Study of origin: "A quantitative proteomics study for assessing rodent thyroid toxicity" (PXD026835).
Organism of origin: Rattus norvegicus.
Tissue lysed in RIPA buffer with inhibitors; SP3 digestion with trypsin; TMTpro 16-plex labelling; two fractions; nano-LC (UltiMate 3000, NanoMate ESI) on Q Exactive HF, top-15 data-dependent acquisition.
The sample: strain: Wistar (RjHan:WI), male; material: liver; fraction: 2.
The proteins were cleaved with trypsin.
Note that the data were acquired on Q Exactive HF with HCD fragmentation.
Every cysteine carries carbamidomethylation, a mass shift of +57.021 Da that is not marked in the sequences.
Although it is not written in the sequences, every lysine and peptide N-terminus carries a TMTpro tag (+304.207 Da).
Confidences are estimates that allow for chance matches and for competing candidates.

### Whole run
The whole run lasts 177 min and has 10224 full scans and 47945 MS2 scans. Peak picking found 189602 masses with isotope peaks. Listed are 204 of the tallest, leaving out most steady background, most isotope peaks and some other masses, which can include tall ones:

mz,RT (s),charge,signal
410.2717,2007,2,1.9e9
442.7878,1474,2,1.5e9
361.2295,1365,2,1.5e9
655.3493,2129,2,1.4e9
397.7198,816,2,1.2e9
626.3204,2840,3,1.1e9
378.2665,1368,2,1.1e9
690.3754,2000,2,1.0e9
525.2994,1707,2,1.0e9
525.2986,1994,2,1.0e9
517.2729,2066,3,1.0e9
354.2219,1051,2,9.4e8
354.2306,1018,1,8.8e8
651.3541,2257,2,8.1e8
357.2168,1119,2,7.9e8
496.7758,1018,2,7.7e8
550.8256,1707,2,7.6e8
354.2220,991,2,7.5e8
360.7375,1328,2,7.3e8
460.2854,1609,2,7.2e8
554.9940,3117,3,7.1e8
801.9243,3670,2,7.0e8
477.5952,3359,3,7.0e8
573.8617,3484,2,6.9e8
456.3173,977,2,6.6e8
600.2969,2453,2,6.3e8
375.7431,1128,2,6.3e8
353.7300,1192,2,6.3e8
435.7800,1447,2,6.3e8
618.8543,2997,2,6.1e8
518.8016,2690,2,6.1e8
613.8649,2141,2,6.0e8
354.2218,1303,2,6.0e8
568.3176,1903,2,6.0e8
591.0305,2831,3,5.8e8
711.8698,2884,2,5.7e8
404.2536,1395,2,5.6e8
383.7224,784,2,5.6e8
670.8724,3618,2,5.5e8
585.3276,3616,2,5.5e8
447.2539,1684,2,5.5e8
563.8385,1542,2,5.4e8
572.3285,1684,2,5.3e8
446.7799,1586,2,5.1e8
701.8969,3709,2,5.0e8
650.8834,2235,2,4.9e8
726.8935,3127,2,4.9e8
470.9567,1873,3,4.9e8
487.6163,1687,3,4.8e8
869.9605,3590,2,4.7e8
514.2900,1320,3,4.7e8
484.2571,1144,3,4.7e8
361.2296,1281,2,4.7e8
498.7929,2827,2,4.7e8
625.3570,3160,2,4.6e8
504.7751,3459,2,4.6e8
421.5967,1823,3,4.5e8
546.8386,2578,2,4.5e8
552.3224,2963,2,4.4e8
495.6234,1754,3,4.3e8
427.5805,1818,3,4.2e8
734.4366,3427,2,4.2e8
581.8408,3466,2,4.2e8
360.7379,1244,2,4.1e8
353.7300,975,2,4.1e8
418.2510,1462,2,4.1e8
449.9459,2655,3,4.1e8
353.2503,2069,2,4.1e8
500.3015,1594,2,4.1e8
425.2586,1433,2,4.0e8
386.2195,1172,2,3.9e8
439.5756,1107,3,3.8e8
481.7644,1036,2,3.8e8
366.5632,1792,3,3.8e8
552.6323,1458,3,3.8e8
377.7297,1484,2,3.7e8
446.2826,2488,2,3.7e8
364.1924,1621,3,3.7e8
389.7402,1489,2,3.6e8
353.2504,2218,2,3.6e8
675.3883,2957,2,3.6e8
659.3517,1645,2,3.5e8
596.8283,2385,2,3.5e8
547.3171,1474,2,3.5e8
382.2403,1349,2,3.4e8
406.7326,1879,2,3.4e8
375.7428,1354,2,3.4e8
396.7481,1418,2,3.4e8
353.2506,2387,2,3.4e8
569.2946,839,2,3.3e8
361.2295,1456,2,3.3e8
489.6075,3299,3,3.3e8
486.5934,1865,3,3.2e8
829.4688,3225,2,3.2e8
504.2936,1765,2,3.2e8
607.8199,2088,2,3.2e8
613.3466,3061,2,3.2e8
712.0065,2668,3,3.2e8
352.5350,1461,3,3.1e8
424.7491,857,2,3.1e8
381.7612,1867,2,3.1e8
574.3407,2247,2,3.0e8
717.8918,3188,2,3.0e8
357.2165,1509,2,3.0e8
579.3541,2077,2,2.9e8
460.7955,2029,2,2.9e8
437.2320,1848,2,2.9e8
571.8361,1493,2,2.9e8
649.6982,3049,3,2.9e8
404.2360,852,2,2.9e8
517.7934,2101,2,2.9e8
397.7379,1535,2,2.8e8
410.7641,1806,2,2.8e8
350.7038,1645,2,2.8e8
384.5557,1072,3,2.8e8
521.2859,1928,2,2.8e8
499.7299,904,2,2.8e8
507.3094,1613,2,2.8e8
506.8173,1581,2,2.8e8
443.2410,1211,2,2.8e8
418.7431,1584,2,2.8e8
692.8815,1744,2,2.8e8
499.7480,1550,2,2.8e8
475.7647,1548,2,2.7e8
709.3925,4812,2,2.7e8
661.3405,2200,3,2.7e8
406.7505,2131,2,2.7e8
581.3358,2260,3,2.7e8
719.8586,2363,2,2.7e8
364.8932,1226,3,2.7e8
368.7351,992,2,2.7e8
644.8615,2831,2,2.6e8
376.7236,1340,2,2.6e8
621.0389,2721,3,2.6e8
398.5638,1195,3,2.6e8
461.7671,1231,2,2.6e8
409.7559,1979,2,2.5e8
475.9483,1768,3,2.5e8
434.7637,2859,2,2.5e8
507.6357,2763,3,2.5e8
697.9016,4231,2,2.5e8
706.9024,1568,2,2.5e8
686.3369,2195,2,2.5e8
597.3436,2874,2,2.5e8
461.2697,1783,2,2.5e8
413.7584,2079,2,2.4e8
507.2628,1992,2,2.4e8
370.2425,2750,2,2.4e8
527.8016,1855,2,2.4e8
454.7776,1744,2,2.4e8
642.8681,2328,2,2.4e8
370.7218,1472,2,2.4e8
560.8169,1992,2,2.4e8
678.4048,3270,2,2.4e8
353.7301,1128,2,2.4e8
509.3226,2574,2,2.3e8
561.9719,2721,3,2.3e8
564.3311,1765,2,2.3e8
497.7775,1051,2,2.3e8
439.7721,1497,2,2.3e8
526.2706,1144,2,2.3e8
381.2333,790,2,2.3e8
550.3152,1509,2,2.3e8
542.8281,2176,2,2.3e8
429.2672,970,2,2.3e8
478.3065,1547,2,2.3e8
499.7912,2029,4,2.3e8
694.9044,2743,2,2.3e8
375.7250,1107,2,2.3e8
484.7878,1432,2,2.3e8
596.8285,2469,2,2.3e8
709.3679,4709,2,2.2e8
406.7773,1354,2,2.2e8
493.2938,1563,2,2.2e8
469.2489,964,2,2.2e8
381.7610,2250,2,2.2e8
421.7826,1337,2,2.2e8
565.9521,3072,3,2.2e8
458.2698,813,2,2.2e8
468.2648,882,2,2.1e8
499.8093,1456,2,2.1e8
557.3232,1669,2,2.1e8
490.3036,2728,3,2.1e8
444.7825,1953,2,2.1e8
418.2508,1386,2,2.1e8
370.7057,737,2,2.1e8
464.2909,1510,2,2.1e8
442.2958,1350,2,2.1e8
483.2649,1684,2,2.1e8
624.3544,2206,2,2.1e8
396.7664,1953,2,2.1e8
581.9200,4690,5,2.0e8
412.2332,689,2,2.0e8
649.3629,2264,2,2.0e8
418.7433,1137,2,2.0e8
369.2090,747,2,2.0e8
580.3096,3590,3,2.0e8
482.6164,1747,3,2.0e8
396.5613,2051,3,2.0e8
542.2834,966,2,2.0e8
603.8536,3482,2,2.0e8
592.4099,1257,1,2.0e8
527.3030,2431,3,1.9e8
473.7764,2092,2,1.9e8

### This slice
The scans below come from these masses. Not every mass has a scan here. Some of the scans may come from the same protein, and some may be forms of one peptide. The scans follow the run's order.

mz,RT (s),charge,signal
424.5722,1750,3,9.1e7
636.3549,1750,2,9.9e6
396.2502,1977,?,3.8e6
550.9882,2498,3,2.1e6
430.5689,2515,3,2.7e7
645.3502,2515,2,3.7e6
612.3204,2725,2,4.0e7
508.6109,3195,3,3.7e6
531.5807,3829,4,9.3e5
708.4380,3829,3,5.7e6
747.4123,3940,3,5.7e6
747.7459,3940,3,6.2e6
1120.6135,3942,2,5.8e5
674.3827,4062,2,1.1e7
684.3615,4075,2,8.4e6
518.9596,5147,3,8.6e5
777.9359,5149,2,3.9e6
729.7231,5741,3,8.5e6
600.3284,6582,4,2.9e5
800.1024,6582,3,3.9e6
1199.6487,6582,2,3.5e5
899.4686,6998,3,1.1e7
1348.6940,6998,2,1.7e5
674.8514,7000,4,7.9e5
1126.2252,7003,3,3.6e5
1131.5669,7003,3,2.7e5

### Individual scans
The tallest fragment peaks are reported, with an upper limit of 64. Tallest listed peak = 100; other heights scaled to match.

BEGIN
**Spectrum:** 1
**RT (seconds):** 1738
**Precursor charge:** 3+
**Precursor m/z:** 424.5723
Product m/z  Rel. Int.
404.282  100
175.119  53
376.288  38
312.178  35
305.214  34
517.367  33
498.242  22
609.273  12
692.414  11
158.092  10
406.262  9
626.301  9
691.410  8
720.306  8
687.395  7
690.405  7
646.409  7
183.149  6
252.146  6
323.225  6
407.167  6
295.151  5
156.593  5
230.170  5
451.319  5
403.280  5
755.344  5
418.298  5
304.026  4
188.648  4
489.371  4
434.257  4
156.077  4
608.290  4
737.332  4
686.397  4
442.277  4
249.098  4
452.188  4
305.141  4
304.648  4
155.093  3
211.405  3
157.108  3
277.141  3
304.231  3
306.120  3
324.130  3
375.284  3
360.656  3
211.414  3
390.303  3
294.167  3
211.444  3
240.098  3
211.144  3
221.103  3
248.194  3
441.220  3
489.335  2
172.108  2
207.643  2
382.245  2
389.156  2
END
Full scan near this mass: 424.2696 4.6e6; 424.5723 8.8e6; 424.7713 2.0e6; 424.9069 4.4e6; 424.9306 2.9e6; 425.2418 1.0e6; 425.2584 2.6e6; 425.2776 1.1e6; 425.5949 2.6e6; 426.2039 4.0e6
Shortlist:
1. VLEQGEHR (prob. 0.99)
Peak assignments: 404.282: b1 | 175.119: y1 | 376.288: a1 | 312.178: y2 | 305.214: whole tag | 517.367: b2 | 498.242: y4 | 609.273: y5-17 | 158.092: y1-17 | 626.301: y5 | 646.409: b3 | 295.151: y2-17 | 156.593: y2^2 | 755.344: y6 | 489.371: a2 | 608.290: y5-18 | 737.332: y6-18 | 452.188: int. QGEH | 305.141: y5-17^2 | 304.648: y5-18^2 | 157.108: y1-18 | 306.120: int. GEH-18 | 324.130: int. GEH | 294.167: y2-18 | 441.220: y3

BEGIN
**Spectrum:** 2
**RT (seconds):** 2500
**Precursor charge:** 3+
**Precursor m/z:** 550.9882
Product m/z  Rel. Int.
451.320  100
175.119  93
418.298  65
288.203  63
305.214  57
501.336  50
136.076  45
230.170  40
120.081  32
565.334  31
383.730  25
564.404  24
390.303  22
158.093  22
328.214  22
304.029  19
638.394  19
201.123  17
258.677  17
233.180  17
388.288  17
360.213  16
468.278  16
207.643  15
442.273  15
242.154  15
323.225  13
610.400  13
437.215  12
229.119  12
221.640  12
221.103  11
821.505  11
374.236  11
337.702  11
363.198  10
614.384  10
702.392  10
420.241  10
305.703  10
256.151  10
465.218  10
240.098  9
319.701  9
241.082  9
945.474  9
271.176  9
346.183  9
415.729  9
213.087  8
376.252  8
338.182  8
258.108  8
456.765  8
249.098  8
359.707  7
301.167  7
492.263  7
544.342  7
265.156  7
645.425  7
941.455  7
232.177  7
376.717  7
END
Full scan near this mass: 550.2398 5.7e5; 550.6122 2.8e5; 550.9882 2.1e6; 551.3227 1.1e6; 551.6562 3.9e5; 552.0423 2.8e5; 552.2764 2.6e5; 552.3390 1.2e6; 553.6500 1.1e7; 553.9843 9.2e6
Shortlist:
1. LM(ox)HQEQLK (prob. 0.99)
Peak assignments: 451.320: y1 | 418.298: b1 | 305.214: whole tag | 501.336: b2-64 | 565.334: b2 | 564.404: y2 | 390.303: a1 | 638.394: b3-64 | 821.505: y4 | 702.392: b3 | 415.729: b4^2

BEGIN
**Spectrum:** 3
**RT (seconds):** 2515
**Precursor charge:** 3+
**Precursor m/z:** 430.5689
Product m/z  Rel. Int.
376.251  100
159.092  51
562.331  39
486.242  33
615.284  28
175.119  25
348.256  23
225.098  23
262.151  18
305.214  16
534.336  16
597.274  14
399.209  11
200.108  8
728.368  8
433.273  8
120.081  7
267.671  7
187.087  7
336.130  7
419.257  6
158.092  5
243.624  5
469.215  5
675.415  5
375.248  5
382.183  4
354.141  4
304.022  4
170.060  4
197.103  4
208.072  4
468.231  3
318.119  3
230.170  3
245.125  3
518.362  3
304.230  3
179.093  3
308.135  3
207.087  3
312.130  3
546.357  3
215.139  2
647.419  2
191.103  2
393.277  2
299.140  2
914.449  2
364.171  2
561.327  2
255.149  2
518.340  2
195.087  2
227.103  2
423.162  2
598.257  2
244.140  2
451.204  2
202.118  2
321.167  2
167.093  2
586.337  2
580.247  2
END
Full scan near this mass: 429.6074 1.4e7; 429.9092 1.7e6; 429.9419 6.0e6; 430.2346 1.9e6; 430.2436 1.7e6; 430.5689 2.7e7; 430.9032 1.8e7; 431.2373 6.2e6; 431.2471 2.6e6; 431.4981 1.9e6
Shortlist:
1. AWLESHSR (prob. 0.99)
Peak assignments: 376.251: b1 | 159.092: imm. W | 562.331: b2 | 486.242: y4 | 615.284: y5 | 175.119: y1 | 348.256: a1 | 225.098: int. SH | 262.151: y2 | 305.214: whole tag | 534.336: a2 | 597.274: y5-18 | 399.209: y3 | 200.108: y3^2 | 728.368: y6 | 336.130: int. ESH-18 | 158.092: y1-17 | 243.624: y4^2 | 469.215: y4-17 | 675.415: b3 | 382.183: y3-17 | 354.141: int. ESH | 197.103: int. SH-28 | 468.231: y4-18 | 245.125: y2-17 | 207.087: int. SH-18 | 312.130: int. SHS | 647.419: a3 | 191.103: y3-18^2 | 299.140: y5-18^2 | 914.449: y7 | 598.257: y5-17 | 244.140: y2-18

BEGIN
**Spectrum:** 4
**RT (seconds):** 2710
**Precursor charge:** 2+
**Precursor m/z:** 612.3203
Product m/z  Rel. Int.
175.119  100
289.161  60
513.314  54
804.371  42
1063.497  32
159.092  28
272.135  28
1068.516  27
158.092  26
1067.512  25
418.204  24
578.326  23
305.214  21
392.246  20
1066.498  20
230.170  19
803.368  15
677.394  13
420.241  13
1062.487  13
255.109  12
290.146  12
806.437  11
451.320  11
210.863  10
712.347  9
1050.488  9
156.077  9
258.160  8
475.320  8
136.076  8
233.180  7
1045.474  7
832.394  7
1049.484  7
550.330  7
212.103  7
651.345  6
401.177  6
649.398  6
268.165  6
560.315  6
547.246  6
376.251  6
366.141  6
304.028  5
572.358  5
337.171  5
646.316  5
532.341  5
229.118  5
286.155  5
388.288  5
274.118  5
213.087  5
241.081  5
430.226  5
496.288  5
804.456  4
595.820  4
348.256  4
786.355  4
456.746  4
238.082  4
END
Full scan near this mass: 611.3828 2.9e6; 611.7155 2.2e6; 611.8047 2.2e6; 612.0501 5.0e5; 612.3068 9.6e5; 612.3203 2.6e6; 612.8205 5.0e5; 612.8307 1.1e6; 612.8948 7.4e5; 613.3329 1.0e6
Shortlist:
1. SWVEENR (prob. 0.99)
Peak assignments: 175.119: y1 | 289.161: y2 | 159.092: imm. W | 272.135: y2-17 | 158.092: y1-17 | 418.204: y3 | 578.326: b2 | 305.214: whole tag | 392.246: b1 | 677.394: b3 | 806.437: b4 | 258.160: int. WV-28 | 832.394: y6 | 550.330: a2 | 401.177: y3-17 | 649.398: a3 | 560.315: b2-18 | 547.246: y4 | 646.316: y5 | 229.118: int. VE | 286.155: int. WV

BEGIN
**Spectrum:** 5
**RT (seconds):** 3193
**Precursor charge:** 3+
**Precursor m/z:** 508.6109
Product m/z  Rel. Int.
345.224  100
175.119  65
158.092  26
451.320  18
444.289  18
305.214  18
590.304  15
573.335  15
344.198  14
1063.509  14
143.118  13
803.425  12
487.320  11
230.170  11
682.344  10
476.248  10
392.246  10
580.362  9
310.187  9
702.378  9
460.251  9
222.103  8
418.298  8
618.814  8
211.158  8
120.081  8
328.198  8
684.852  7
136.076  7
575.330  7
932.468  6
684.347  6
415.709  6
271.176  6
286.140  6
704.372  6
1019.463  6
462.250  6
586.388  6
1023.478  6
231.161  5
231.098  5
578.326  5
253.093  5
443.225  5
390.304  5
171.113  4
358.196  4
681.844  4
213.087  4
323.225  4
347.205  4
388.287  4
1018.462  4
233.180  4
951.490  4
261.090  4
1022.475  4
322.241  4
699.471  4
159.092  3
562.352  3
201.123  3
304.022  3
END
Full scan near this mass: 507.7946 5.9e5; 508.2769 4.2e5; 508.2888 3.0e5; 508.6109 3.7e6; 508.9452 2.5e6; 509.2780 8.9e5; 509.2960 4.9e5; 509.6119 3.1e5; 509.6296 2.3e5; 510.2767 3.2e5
Shortlist:
1. RMETELDGLR (prob. 0.99)
Peak assignments: 345.224: y3 | 175.119: y1 | 158.092: y1-17 | 305.214: whole tag | 590.304: b7^2 | 573.335: y5 | 1063.509: y9 | 143.118: int. GL-28 | 803.425: y7 | 476.248: b5^2 | 702.378: y6 | 460.251: y4 | 618.814: b8^2 | 328.198: y3-17 | 575.330: b2-17 | 932.468: y8 | 271.176: y2-17 | 286.140: int. LDG | 704.372: b3-17 | 231.161: b1^2 | 231.098: int. ET | 443.225: y4-17 | 171.113: int. GL | 213.087: int. ET-18 | 951.490: b5 | 261.090: int. ME

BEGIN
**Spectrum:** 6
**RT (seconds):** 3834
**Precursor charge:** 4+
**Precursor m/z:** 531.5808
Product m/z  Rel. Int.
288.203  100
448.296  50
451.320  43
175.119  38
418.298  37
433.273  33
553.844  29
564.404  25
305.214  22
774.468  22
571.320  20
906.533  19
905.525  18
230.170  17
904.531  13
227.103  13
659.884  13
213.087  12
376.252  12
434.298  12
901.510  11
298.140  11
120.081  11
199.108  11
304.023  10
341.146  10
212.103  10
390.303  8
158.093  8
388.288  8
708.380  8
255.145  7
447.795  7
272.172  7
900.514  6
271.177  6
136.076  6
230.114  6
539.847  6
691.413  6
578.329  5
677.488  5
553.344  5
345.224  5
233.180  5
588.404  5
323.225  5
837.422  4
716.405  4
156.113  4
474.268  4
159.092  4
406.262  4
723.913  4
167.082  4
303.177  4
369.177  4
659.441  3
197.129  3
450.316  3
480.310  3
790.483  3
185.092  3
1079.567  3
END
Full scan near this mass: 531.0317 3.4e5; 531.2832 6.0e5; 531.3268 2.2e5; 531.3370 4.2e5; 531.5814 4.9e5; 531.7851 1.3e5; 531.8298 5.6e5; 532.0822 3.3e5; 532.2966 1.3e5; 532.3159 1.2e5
Shortlist:
1. TGKPNPDQLLK (prob. 0.99)
Peak assignments: 448.296: b3^2 | 451.320: y1 | 553.844: b5^2 | 564.404: y2 | 305.214: whole tag | 659.884: b7^2 | 434.298: y1-17 | 341.146: int. PDQ | 677.488: y3 | 406.262: b1 | 723.913: b8^2

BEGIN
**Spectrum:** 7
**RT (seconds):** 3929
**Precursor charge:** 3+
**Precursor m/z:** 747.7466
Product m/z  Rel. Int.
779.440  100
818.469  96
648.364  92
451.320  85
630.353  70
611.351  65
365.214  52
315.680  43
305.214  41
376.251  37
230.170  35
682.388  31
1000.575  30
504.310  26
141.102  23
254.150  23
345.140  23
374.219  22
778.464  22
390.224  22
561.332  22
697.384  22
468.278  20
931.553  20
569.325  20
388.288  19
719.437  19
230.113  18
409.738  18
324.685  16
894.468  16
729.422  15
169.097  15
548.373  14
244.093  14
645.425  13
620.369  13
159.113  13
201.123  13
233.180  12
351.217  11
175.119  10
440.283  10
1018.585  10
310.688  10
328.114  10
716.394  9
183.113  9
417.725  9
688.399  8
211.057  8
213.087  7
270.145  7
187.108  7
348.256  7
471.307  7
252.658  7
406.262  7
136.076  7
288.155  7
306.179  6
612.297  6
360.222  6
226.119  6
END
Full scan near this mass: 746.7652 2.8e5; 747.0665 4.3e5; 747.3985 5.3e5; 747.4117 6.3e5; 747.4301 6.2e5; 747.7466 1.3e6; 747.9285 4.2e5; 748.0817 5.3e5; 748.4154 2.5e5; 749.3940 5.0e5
Shortlist:
1. AQGSVALSVTQDPACK selected as M+1 (prob. 0.99)
Peak assignments: 779.440: y4 | 818.469: b6 | 648.364: b4 | 451.320: y1 | 630.353: b4-18 | 611.351: y2 | 305.214: whole tag | 376.251: b1 | 682.388: y3 | 1000.575: b8-18 | 504.310: b2 | 141.102: int. PA-28 | 345.140: int. TQD | 390.224: y4^2 | 561.332: b3 | 931.553: b7 | 230.113: int. TQ | 894.468: y5 | 729.422: b5-18 | 169.097: int. PA | 244.093: int. QD | 620.369: a4 | 159.113: int. SV-28 | 201.123: int. LS | 1018.585: b8 | 183.113: int. LS-18 | 213.087: int. DP | 270.145: int. SVT-18 | 187.108: int. SV | 348.256: a1 | 288.155: int. SVT | 306.179: y2^2

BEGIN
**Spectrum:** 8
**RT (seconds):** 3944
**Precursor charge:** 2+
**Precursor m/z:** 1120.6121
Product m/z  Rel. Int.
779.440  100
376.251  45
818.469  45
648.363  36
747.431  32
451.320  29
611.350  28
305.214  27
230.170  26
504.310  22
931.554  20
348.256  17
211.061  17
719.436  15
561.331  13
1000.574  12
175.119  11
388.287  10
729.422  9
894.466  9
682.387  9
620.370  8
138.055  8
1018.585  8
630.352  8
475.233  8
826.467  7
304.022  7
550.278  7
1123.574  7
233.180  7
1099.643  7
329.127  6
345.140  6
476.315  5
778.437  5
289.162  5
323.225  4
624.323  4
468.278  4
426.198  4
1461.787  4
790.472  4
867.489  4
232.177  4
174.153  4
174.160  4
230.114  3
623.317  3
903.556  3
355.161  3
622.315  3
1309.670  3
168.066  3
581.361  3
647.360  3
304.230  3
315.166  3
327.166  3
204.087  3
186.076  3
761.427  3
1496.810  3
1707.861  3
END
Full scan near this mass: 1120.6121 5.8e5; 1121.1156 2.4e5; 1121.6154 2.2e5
Shortlist:
1. AQGSVALSVTQDPACK (prob. 0.99)
Peak assignments: 779.440: y4 | 376.251: b1 | 818.469: b6 | 648.363: b4 | 747.431: b5 | 451.320: y1 | 611.350: y2 | 305.214: whole tag | 504.310: b2 | 931.554: b7 | 348.256: a1 | 719.436: a5 | 561.331: b3 | 1000.574: b8-18 | 729.422: b5-18 | 894.466: y5 | 682.387: y3 | 620.370: a4 | 1018.585: b8 | 630.352: b4-18 | 1123.574: y7 | 1099.643: b9-18 | 329.127: int. PAC | 345.140: int. TQD | 476.315: a2 | 1461.787: b12 | 790.472: a6 | 230.114: int. TQ | 903.556: a7 | 1309.670: y9 | 315.166: int. GSVA | 761.427: y4-18

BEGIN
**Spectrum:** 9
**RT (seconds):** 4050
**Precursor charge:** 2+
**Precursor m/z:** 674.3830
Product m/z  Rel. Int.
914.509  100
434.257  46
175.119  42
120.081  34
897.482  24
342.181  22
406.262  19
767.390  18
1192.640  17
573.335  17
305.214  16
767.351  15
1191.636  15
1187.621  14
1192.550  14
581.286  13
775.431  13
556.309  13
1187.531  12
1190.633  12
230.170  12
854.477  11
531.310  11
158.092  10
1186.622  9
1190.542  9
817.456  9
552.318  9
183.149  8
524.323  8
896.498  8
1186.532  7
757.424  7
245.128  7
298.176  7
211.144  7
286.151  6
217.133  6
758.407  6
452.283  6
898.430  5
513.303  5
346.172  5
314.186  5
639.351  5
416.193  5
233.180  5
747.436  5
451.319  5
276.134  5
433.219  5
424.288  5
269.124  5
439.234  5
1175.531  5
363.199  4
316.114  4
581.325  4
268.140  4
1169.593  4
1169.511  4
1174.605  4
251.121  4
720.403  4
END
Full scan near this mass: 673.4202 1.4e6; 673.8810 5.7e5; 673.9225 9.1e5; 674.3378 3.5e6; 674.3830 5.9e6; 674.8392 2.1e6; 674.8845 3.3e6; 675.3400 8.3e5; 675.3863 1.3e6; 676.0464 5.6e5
Shortlist:
1. EPPFPLSTR (prob. 0.99)
Peak assignments: 914.509: y8 | 434.257: b1 | 175.119: y1 | 120.081: imm. F | 897.482: y8-17 | 342.181: int. PPF | 406.262: a1 | 573.335: y5 | 305.214: whole tag | 775.431: b4 | 556.309: y5-17 | 854.477: b5-18 | 531.310: b2 | 158.092: y1-17 | 817.456: y7 | 552.318: int. PPFPL | 183.149: int. PL-28 | 896.498: y8-18 | 757.424: b4-18 | 245.128: int. PF | 298.176: int. PLS | 211.144: int. PL | 217.133: int. PF-28 | 513.303: b2-18 | 346.172: y3-17 | 639.351: int. PPFPLS | 747.436: a4 | 439.234: int. PPFP | 363.199: y3 | 720.403: y6
Probable second peptide in the scan: FEGEMFQR (2+), giving 581.286: y4 | 581.325: b2 | 767.351: y6 | 767.390: b4 | 898.430: b5

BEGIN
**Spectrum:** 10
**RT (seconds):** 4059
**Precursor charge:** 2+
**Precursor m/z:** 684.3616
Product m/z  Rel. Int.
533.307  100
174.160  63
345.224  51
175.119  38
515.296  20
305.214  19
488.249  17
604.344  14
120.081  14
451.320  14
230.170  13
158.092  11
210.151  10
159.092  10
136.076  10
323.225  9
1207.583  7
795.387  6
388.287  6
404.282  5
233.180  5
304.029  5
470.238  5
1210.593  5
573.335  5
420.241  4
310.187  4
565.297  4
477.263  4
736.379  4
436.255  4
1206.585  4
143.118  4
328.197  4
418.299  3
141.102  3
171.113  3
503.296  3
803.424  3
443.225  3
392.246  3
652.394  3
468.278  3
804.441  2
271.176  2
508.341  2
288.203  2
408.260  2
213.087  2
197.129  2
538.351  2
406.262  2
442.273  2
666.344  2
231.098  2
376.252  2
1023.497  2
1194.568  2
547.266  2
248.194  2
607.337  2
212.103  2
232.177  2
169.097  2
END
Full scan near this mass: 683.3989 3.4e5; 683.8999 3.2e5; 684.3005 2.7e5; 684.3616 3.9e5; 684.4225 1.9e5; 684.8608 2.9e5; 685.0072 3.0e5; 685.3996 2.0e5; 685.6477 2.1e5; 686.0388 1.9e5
Compared with scan 5, the neutral mass is about 156.10 Da lighter. The peaks in common include that scan's y1, y3, y5 and y7. Shifted by that mass: scan 5's b5 to 795.387 (b4 here).
Shortlist:
1. METELDGLR (prob. 0.99)
Peak assignments: 345.224: y3 | 175.119: y1 | 305.214: whole tag | 158.092: y1-17 | 795.387: b4 | 573.335: y5 | 565.297: b2 | 436.255: b1 | 328.197: y3-17 | 803.424: y7 | 443.225: y4-17 | 271.176: y2-17 | 288.203: y2 | 408.260: a1 | 666.344: b3 | 1023.497: b6

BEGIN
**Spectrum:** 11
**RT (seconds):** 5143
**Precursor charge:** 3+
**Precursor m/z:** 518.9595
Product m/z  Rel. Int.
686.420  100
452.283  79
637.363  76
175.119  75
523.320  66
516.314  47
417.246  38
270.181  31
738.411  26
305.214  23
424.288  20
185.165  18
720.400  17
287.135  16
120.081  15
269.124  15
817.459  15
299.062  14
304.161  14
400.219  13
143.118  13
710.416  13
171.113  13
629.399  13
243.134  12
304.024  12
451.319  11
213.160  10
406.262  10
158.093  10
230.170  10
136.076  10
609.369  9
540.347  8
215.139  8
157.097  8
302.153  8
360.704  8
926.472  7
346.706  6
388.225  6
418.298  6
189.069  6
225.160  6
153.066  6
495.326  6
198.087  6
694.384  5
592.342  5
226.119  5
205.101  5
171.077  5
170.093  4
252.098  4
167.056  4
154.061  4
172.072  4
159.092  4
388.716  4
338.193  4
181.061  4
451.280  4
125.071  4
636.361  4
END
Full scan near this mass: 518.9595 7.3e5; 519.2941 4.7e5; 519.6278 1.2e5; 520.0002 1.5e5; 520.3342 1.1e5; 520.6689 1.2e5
Shortlist:
1. FANTMGLVIER (prob. 0.99)
Peak assignments: 686.420: y6 | 452.283: b1 | 637.363: b3 | 175.119: y1 | 523.320: b2 | 516.314: y4 | 417.246: y3 | 270.181: int. GLV | 738.411: b4 | 305.214: whole tag | 424.288: a1 | 185.165: int. LV-28 | 720.400: b4-18 | 287.135: y2-17 | 120.081: imm. F | 817.459: y7 | 304.161: y2 | 400.219: y3-17 | 143.118: int. GL-28 | 710.416: a4 | 171.113: int. GL | 629.399: y5 | 243.134: int. IE | 213.160: int. LV | 158.093: y1-17 | 609.369: a3 | 215.139: int. IE-28 | 302.153: int. MGL | 926.472: b6 | 189.069: int. MG | 495.326: a2

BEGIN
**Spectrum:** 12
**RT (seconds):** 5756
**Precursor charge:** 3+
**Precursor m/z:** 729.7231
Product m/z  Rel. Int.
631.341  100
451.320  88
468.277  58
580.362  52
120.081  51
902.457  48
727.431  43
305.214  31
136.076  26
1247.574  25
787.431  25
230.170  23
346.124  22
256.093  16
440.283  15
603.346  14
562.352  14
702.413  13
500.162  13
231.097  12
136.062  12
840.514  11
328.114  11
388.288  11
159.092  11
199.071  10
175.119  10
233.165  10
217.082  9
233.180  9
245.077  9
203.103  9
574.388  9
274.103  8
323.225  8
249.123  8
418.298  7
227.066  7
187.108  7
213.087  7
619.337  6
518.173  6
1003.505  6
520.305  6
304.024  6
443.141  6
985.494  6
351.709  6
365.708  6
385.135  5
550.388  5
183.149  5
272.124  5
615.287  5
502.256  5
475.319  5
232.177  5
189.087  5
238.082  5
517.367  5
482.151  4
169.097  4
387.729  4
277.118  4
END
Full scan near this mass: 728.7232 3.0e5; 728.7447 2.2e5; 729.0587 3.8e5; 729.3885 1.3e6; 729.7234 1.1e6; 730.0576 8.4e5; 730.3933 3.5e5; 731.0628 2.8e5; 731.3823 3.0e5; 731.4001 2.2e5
Shortlist:
1. YYVGDTEDVLFEK selected as M+1 (prob. 0.99)
Peak assignments: 631.341: b2 | 451.320: y1 | 468.277: b1 | 580.362: y2 | 120.081: imm. F | 902.457: b5 | 727.431: y3 | 305.214: whole tag | 136.076: imm. Y | 1247.574: b8 | 787.431: b4 | 346.124: int. DTE | 256.093: int. GDT-18 | 440.283: a1 | 603.346: a2 | 562.352: y2-18 | 702.413: a3 | 231.097: int. TE | 840.514: y4 | 328.114: int. DTE-18 | 199.071: int. DT-18 | 217.082: int. DT | 245.077: int. ED | 203.103: int. TE-28 | 274.103: int. GDT | 249.123: int. FE-28 | 227.066: int. ED-18 | 213.087: int. TE-18 | 1003.505: b6 | 985.494: b6-18 | 272.124: int. VGD | 189.087: int. DT-28 | 277.118: int. FE

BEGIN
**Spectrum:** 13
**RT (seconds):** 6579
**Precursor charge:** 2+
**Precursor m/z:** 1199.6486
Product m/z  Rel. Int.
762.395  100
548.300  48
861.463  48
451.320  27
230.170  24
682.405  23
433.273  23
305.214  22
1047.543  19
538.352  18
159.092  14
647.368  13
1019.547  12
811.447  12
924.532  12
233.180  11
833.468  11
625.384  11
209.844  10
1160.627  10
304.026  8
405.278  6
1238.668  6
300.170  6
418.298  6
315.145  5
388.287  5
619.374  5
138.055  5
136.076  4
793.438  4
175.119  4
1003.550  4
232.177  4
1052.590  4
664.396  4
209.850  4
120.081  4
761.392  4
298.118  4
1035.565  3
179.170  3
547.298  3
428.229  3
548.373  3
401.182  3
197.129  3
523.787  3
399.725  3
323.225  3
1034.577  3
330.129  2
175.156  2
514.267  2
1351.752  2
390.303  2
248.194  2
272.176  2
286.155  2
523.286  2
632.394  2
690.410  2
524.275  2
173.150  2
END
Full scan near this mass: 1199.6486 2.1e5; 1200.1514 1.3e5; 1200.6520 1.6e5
Shortlist:
1. QDVDVWLWQLEGSSK (prob. 0.99)
Peak assignments: 762.395: b4 | 548.300: b2 | 861.463: b5 | 451.320: y1 | 682.405: y4 | 433.273: b1 | 305.214: whole tag | 1047.543: b6 | 538.352: y2 | 159.092: imm. W | 647.368: b3 | 1019.547: a6 | 811.447: y5 | 924.532: y6 | 833.468: a5 | 625.384: y3 | 1160.627: b7 | 405.278: a1 | 1238.668: y8 | 300.170: int. WL | 315.145: int. WQ | 619.374: a3 | 793.438: y5-18 | 1052.590: y7 | 664.396: y4-18 | 1035.565: y7-17 | 428.229: int. LWQ | 401.182: int. DVW | 1034.577: y7-18 | 330.129: int. DVD | 514.267: int. DVWL | 1351.752: y9 | 272.176: int. WL-28 | 286.155: int. VW

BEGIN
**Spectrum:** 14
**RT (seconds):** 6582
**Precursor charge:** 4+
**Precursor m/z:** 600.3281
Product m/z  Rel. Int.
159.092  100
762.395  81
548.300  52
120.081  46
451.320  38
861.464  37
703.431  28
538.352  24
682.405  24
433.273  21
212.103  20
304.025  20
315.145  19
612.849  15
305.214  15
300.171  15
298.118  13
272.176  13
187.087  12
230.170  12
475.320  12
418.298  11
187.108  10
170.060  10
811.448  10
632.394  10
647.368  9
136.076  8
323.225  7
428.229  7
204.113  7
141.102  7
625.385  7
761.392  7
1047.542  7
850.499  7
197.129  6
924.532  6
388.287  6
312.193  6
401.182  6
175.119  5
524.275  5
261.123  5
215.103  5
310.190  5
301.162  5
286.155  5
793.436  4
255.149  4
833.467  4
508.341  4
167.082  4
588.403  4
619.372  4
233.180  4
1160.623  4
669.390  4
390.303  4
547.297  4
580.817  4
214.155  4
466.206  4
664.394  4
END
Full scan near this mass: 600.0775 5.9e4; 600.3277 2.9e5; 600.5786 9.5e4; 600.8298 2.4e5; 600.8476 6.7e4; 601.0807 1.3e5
The same neutral mass as scan 13, in a different charge state and at about the same time. Recurring here: that scan's b6, b7, y1, y2, y3, y4, y5 and y6.
Shortlist:
1. QDVDVWLWQLEGSSK (prob. 0.99)
Peak assignments: 159.092: imm. W | 762.395: b4 | 548.300: b2 | 451.320: y1 | 861.464: b5 | 538.352: y2 | 682.405: y4 | 433.273: b1 | 315.145: int. WQ | 305.214: whole tag | 300.171: int. WL | 272.176: int. WL-28 | 187.108: int. DV-28 | 811.448: y5 | 647.368: b3 | 428.229: int. LWQ | 625.385: y3 | 1047.542: b6 | 924.532: y6 | 401.182: int. DVW | 215.103: int. DV | 286.155: int. VW | 793.436: y5-18 | 833.467: a5 | 619.372: a3 | 1160.623: b7 | 664.394: y4-18

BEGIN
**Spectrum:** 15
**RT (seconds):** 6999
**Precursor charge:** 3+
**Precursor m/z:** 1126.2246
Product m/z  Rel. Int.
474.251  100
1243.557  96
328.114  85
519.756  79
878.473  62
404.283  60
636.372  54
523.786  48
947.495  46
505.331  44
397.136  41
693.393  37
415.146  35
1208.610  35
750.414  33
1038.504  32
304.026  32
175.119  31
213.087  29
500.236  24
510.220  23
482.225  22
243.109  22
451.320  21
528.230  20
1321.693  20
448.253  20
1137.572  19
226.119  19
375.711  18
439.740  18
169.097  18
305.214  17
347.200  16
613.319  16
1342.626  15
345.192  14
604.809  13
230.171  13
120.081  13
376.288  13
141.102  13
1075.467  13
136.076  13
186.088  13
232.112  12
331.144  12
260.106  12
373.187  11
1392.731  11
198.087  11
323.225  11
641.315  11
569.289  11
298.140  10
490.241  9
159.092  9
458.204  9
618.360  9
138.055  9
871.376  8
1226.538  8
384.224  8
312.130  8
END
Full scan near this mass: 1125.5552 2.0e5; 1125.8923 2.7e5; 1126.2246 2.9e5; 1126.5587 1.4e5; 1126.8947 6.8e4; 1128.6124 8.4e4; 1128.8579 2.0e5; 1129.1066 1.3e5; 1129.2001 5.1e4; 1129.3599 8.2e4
Shortlist:
1. VTMGGQCVALAPDDSLLVPAGFSYMWER selected as M+2 (prob. 0.99)
Peak assignments: 1243.557: y10 | 328.114: int. PDD | 878.473: b6 | 404.283: b1 | 636.372: b3 | 505.331: b2 | 693.393: b4 | 415.146: int. PDDS | 1208.610: b9 | 750.414: b5 | 1038.504: b7 | 175.119: y1 | 243.109: int. GGQ | 528.230: int. PDDSL | 1321.693: b10 | 1137.572: b8 | 226.119: int. PAG | 305.214: whole tag | 1342.626: y11 | 120.081: imm. F | 376.288: a1 | 1075.467: y8 | 136.076: imm. Y | 331.144: int. CVA | 373.187: int. PAGF | 1392.731: b11 | 641.315: int. PDDSLL | 490.241: y3 | 159.092: imm. W | 618.360: b3-18 | 871.376: y6 | 1226.538: y10-17

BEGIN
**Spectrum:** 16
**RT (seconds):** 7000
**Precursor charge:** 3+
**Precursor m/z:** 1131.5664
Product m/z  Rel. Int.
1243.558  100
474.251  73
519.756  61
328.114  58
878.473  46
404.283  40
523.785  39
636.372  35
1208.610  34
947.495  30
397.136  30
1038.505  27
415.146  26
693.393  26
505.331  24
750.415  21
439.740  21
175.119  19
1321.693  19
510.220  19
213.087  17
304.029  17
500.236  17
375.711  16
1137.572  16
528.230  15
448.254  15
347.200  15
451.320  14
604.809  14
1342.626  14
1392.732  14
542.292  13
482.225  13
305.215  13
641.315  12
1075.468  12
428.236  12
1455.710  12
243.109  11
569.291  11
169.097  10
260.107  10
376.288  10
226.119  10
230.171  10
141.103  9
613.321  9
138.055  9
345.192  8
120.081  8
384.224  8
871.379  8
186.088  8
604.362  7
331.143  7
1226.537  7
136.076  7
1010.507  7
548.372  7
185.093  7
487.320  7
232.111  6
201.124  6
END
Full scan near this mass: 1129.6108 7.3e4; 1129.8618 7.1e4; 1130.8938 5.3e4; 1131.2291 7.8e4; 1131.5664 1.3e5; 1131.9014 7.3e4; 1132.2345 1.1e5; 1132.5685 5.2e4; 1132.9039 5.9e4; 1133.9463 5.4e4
Shortlist:
1. VTMGGQCVALAP(ox)DDSLLVPAGFSYMWER selected as M+2 (prob. 0.90)
Peak assignments: 1243.558: y10 | 878.473: b6 | 404.283: b1 | 636.372: b3 | 1208.610: b9 | 1038.505: b7 | 415.146: int. AP(ox)DD | 693.393: b4 | 505.331: b2 | 750.415: b5 | 175.119: y1 | 1321.693: b10 | 1137.572: b8 | 1342.626: y11 | 1392.732: b11 | 305.215: whole tag | 1075.468: y8 | 1455.710: y12 | 243.109: int. GGQ | 169.097: int. PA | 260.107: int. CV | 376.288: a1 | 226.119: int. PAG | 141.103: int. PA-28 | 120.081: imm. F | 871.379: y6 | 186.088: int. GQ | 331.143: int. CVA | 1226.537: y10-17 | 136.076: imm. Y | 1010.507: a7 | 185.093: int. AP(ox) | 487.320: b2-18 | 232.111: int. CV-28 | 201.124: int. SL

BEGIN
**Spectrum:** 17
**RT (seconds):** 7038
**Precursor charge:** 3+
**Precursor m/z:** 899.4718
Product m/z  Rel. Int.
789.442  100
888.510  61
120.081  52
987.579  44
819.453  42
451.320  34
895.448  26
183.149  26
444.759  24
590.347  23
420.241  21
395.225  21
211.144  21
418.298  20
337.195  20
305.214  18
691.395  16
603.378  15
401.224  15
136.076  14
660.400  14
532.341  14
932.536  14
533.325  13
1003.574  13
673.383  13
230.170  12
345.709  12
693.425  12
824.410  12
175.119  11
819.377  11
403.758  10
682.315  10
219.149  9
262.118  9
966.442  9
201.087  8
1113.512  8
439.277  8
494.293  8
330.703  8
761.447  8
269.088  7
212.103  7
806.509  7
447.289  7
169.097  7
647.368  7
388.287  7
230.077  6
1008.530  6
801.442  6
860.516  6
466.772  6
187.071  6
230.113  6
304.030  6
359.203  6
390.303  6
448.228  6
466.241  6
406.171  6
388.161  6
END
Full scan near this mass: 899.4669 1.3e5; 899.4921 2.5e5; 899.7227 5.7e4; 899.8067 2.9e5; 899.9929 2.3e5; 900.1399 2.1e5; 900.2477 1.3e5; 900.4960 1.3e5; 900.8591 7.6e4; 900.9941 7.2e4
Shortlist:
1. DLGTQLAPIIQEFFHSEQYR (prob. 0.99)
Peak assignments: 120.081: imm. F | 819.453: b5 | 590.347: b3 | 420.241: b1 | 305.214: whole tag | 691.395: b4 | 136.076: imm. Y | 932.536: b6 | 533.325: b2 | 1003.574: b7 | 673.383: b4-18 | 175.119: y1 | 819.377: y6 | 682.315: y5 | 966.442: y7 | 1113.512: y8 | 801.442: b5-18 | 448.228: y3-18 | 466.241: y3

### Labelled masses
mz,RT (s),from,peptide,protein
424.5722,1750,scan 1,VLEQGEHR,Haao
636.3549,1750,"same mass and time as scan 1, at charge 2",VLEQGEHR,Haao
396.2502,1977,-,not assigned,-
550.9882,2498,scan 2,LM(ox)HQEQLK,a variant or close relative of Haao
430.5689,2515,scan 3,AWLESHSR,Haao
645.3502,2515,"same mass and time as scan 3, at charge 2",AWLESHSR,Haao
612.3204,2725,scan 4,SWVEENR,Haao
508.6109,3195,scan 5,RMETELDGLR,Haao
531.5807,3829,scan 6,TGKPNPDQLLK,Haao
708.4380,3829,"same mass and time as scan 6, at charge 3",TGKPNPDQLLK,Haao
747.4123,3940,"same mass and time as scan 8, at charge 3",AQGSVALSVTQDPACK,Haao
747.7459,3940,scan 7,AQGSVALSVTQDPACK selected as M+1,Haao
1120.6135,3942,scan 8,AQGSVALSVTQDPACK,Haao
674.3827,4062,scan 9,EPPFPLSTR,Haao
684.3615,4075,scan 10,METELDGLR,Haao
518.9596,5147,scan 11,FANTMGLVIER,Haao
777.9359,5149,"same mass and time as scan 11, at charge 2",FANTMGLVIER,Haao
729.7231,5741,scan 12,YYVGDTEDVLFEK selected as M+1,Haao
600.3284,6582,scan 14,QDVDVWLWQLEGSSK,Haao
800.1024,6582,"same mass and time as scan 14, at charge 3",QDVDVWLWQLEGSSK,Haao
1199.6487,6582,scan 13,QDVDVWLWQLEGSSK,Haao
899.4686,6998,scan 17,DLGTQLAPIIQEFFHSEQYR,Haao
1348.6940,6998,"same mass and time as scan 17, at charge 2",DLGTQLAPIIQEFFHSEQYR,Haao
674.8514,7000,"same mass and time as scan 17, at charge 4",DLGTQLAPIIQEFFHSEQYR,Haao
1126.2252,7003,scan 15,VTMGGQCVALAPDDSLLVPAGFSYMWER selected as M+2,Haao
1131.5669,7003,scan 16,VTMGGQCVALAP(ox)DDSLLVPAGFSYMWER selected as M+2,Haao

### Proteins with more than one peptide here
- Scans 1, 2, 3, 4, 5, 6, 7, 8, 9, 10, 11, 12, 13, 14, 15, 16 and 17: 14 peptides of 3-hydroxyanthranilate 3,4-dioxygenase (Haao, P46953) or of its close relatives.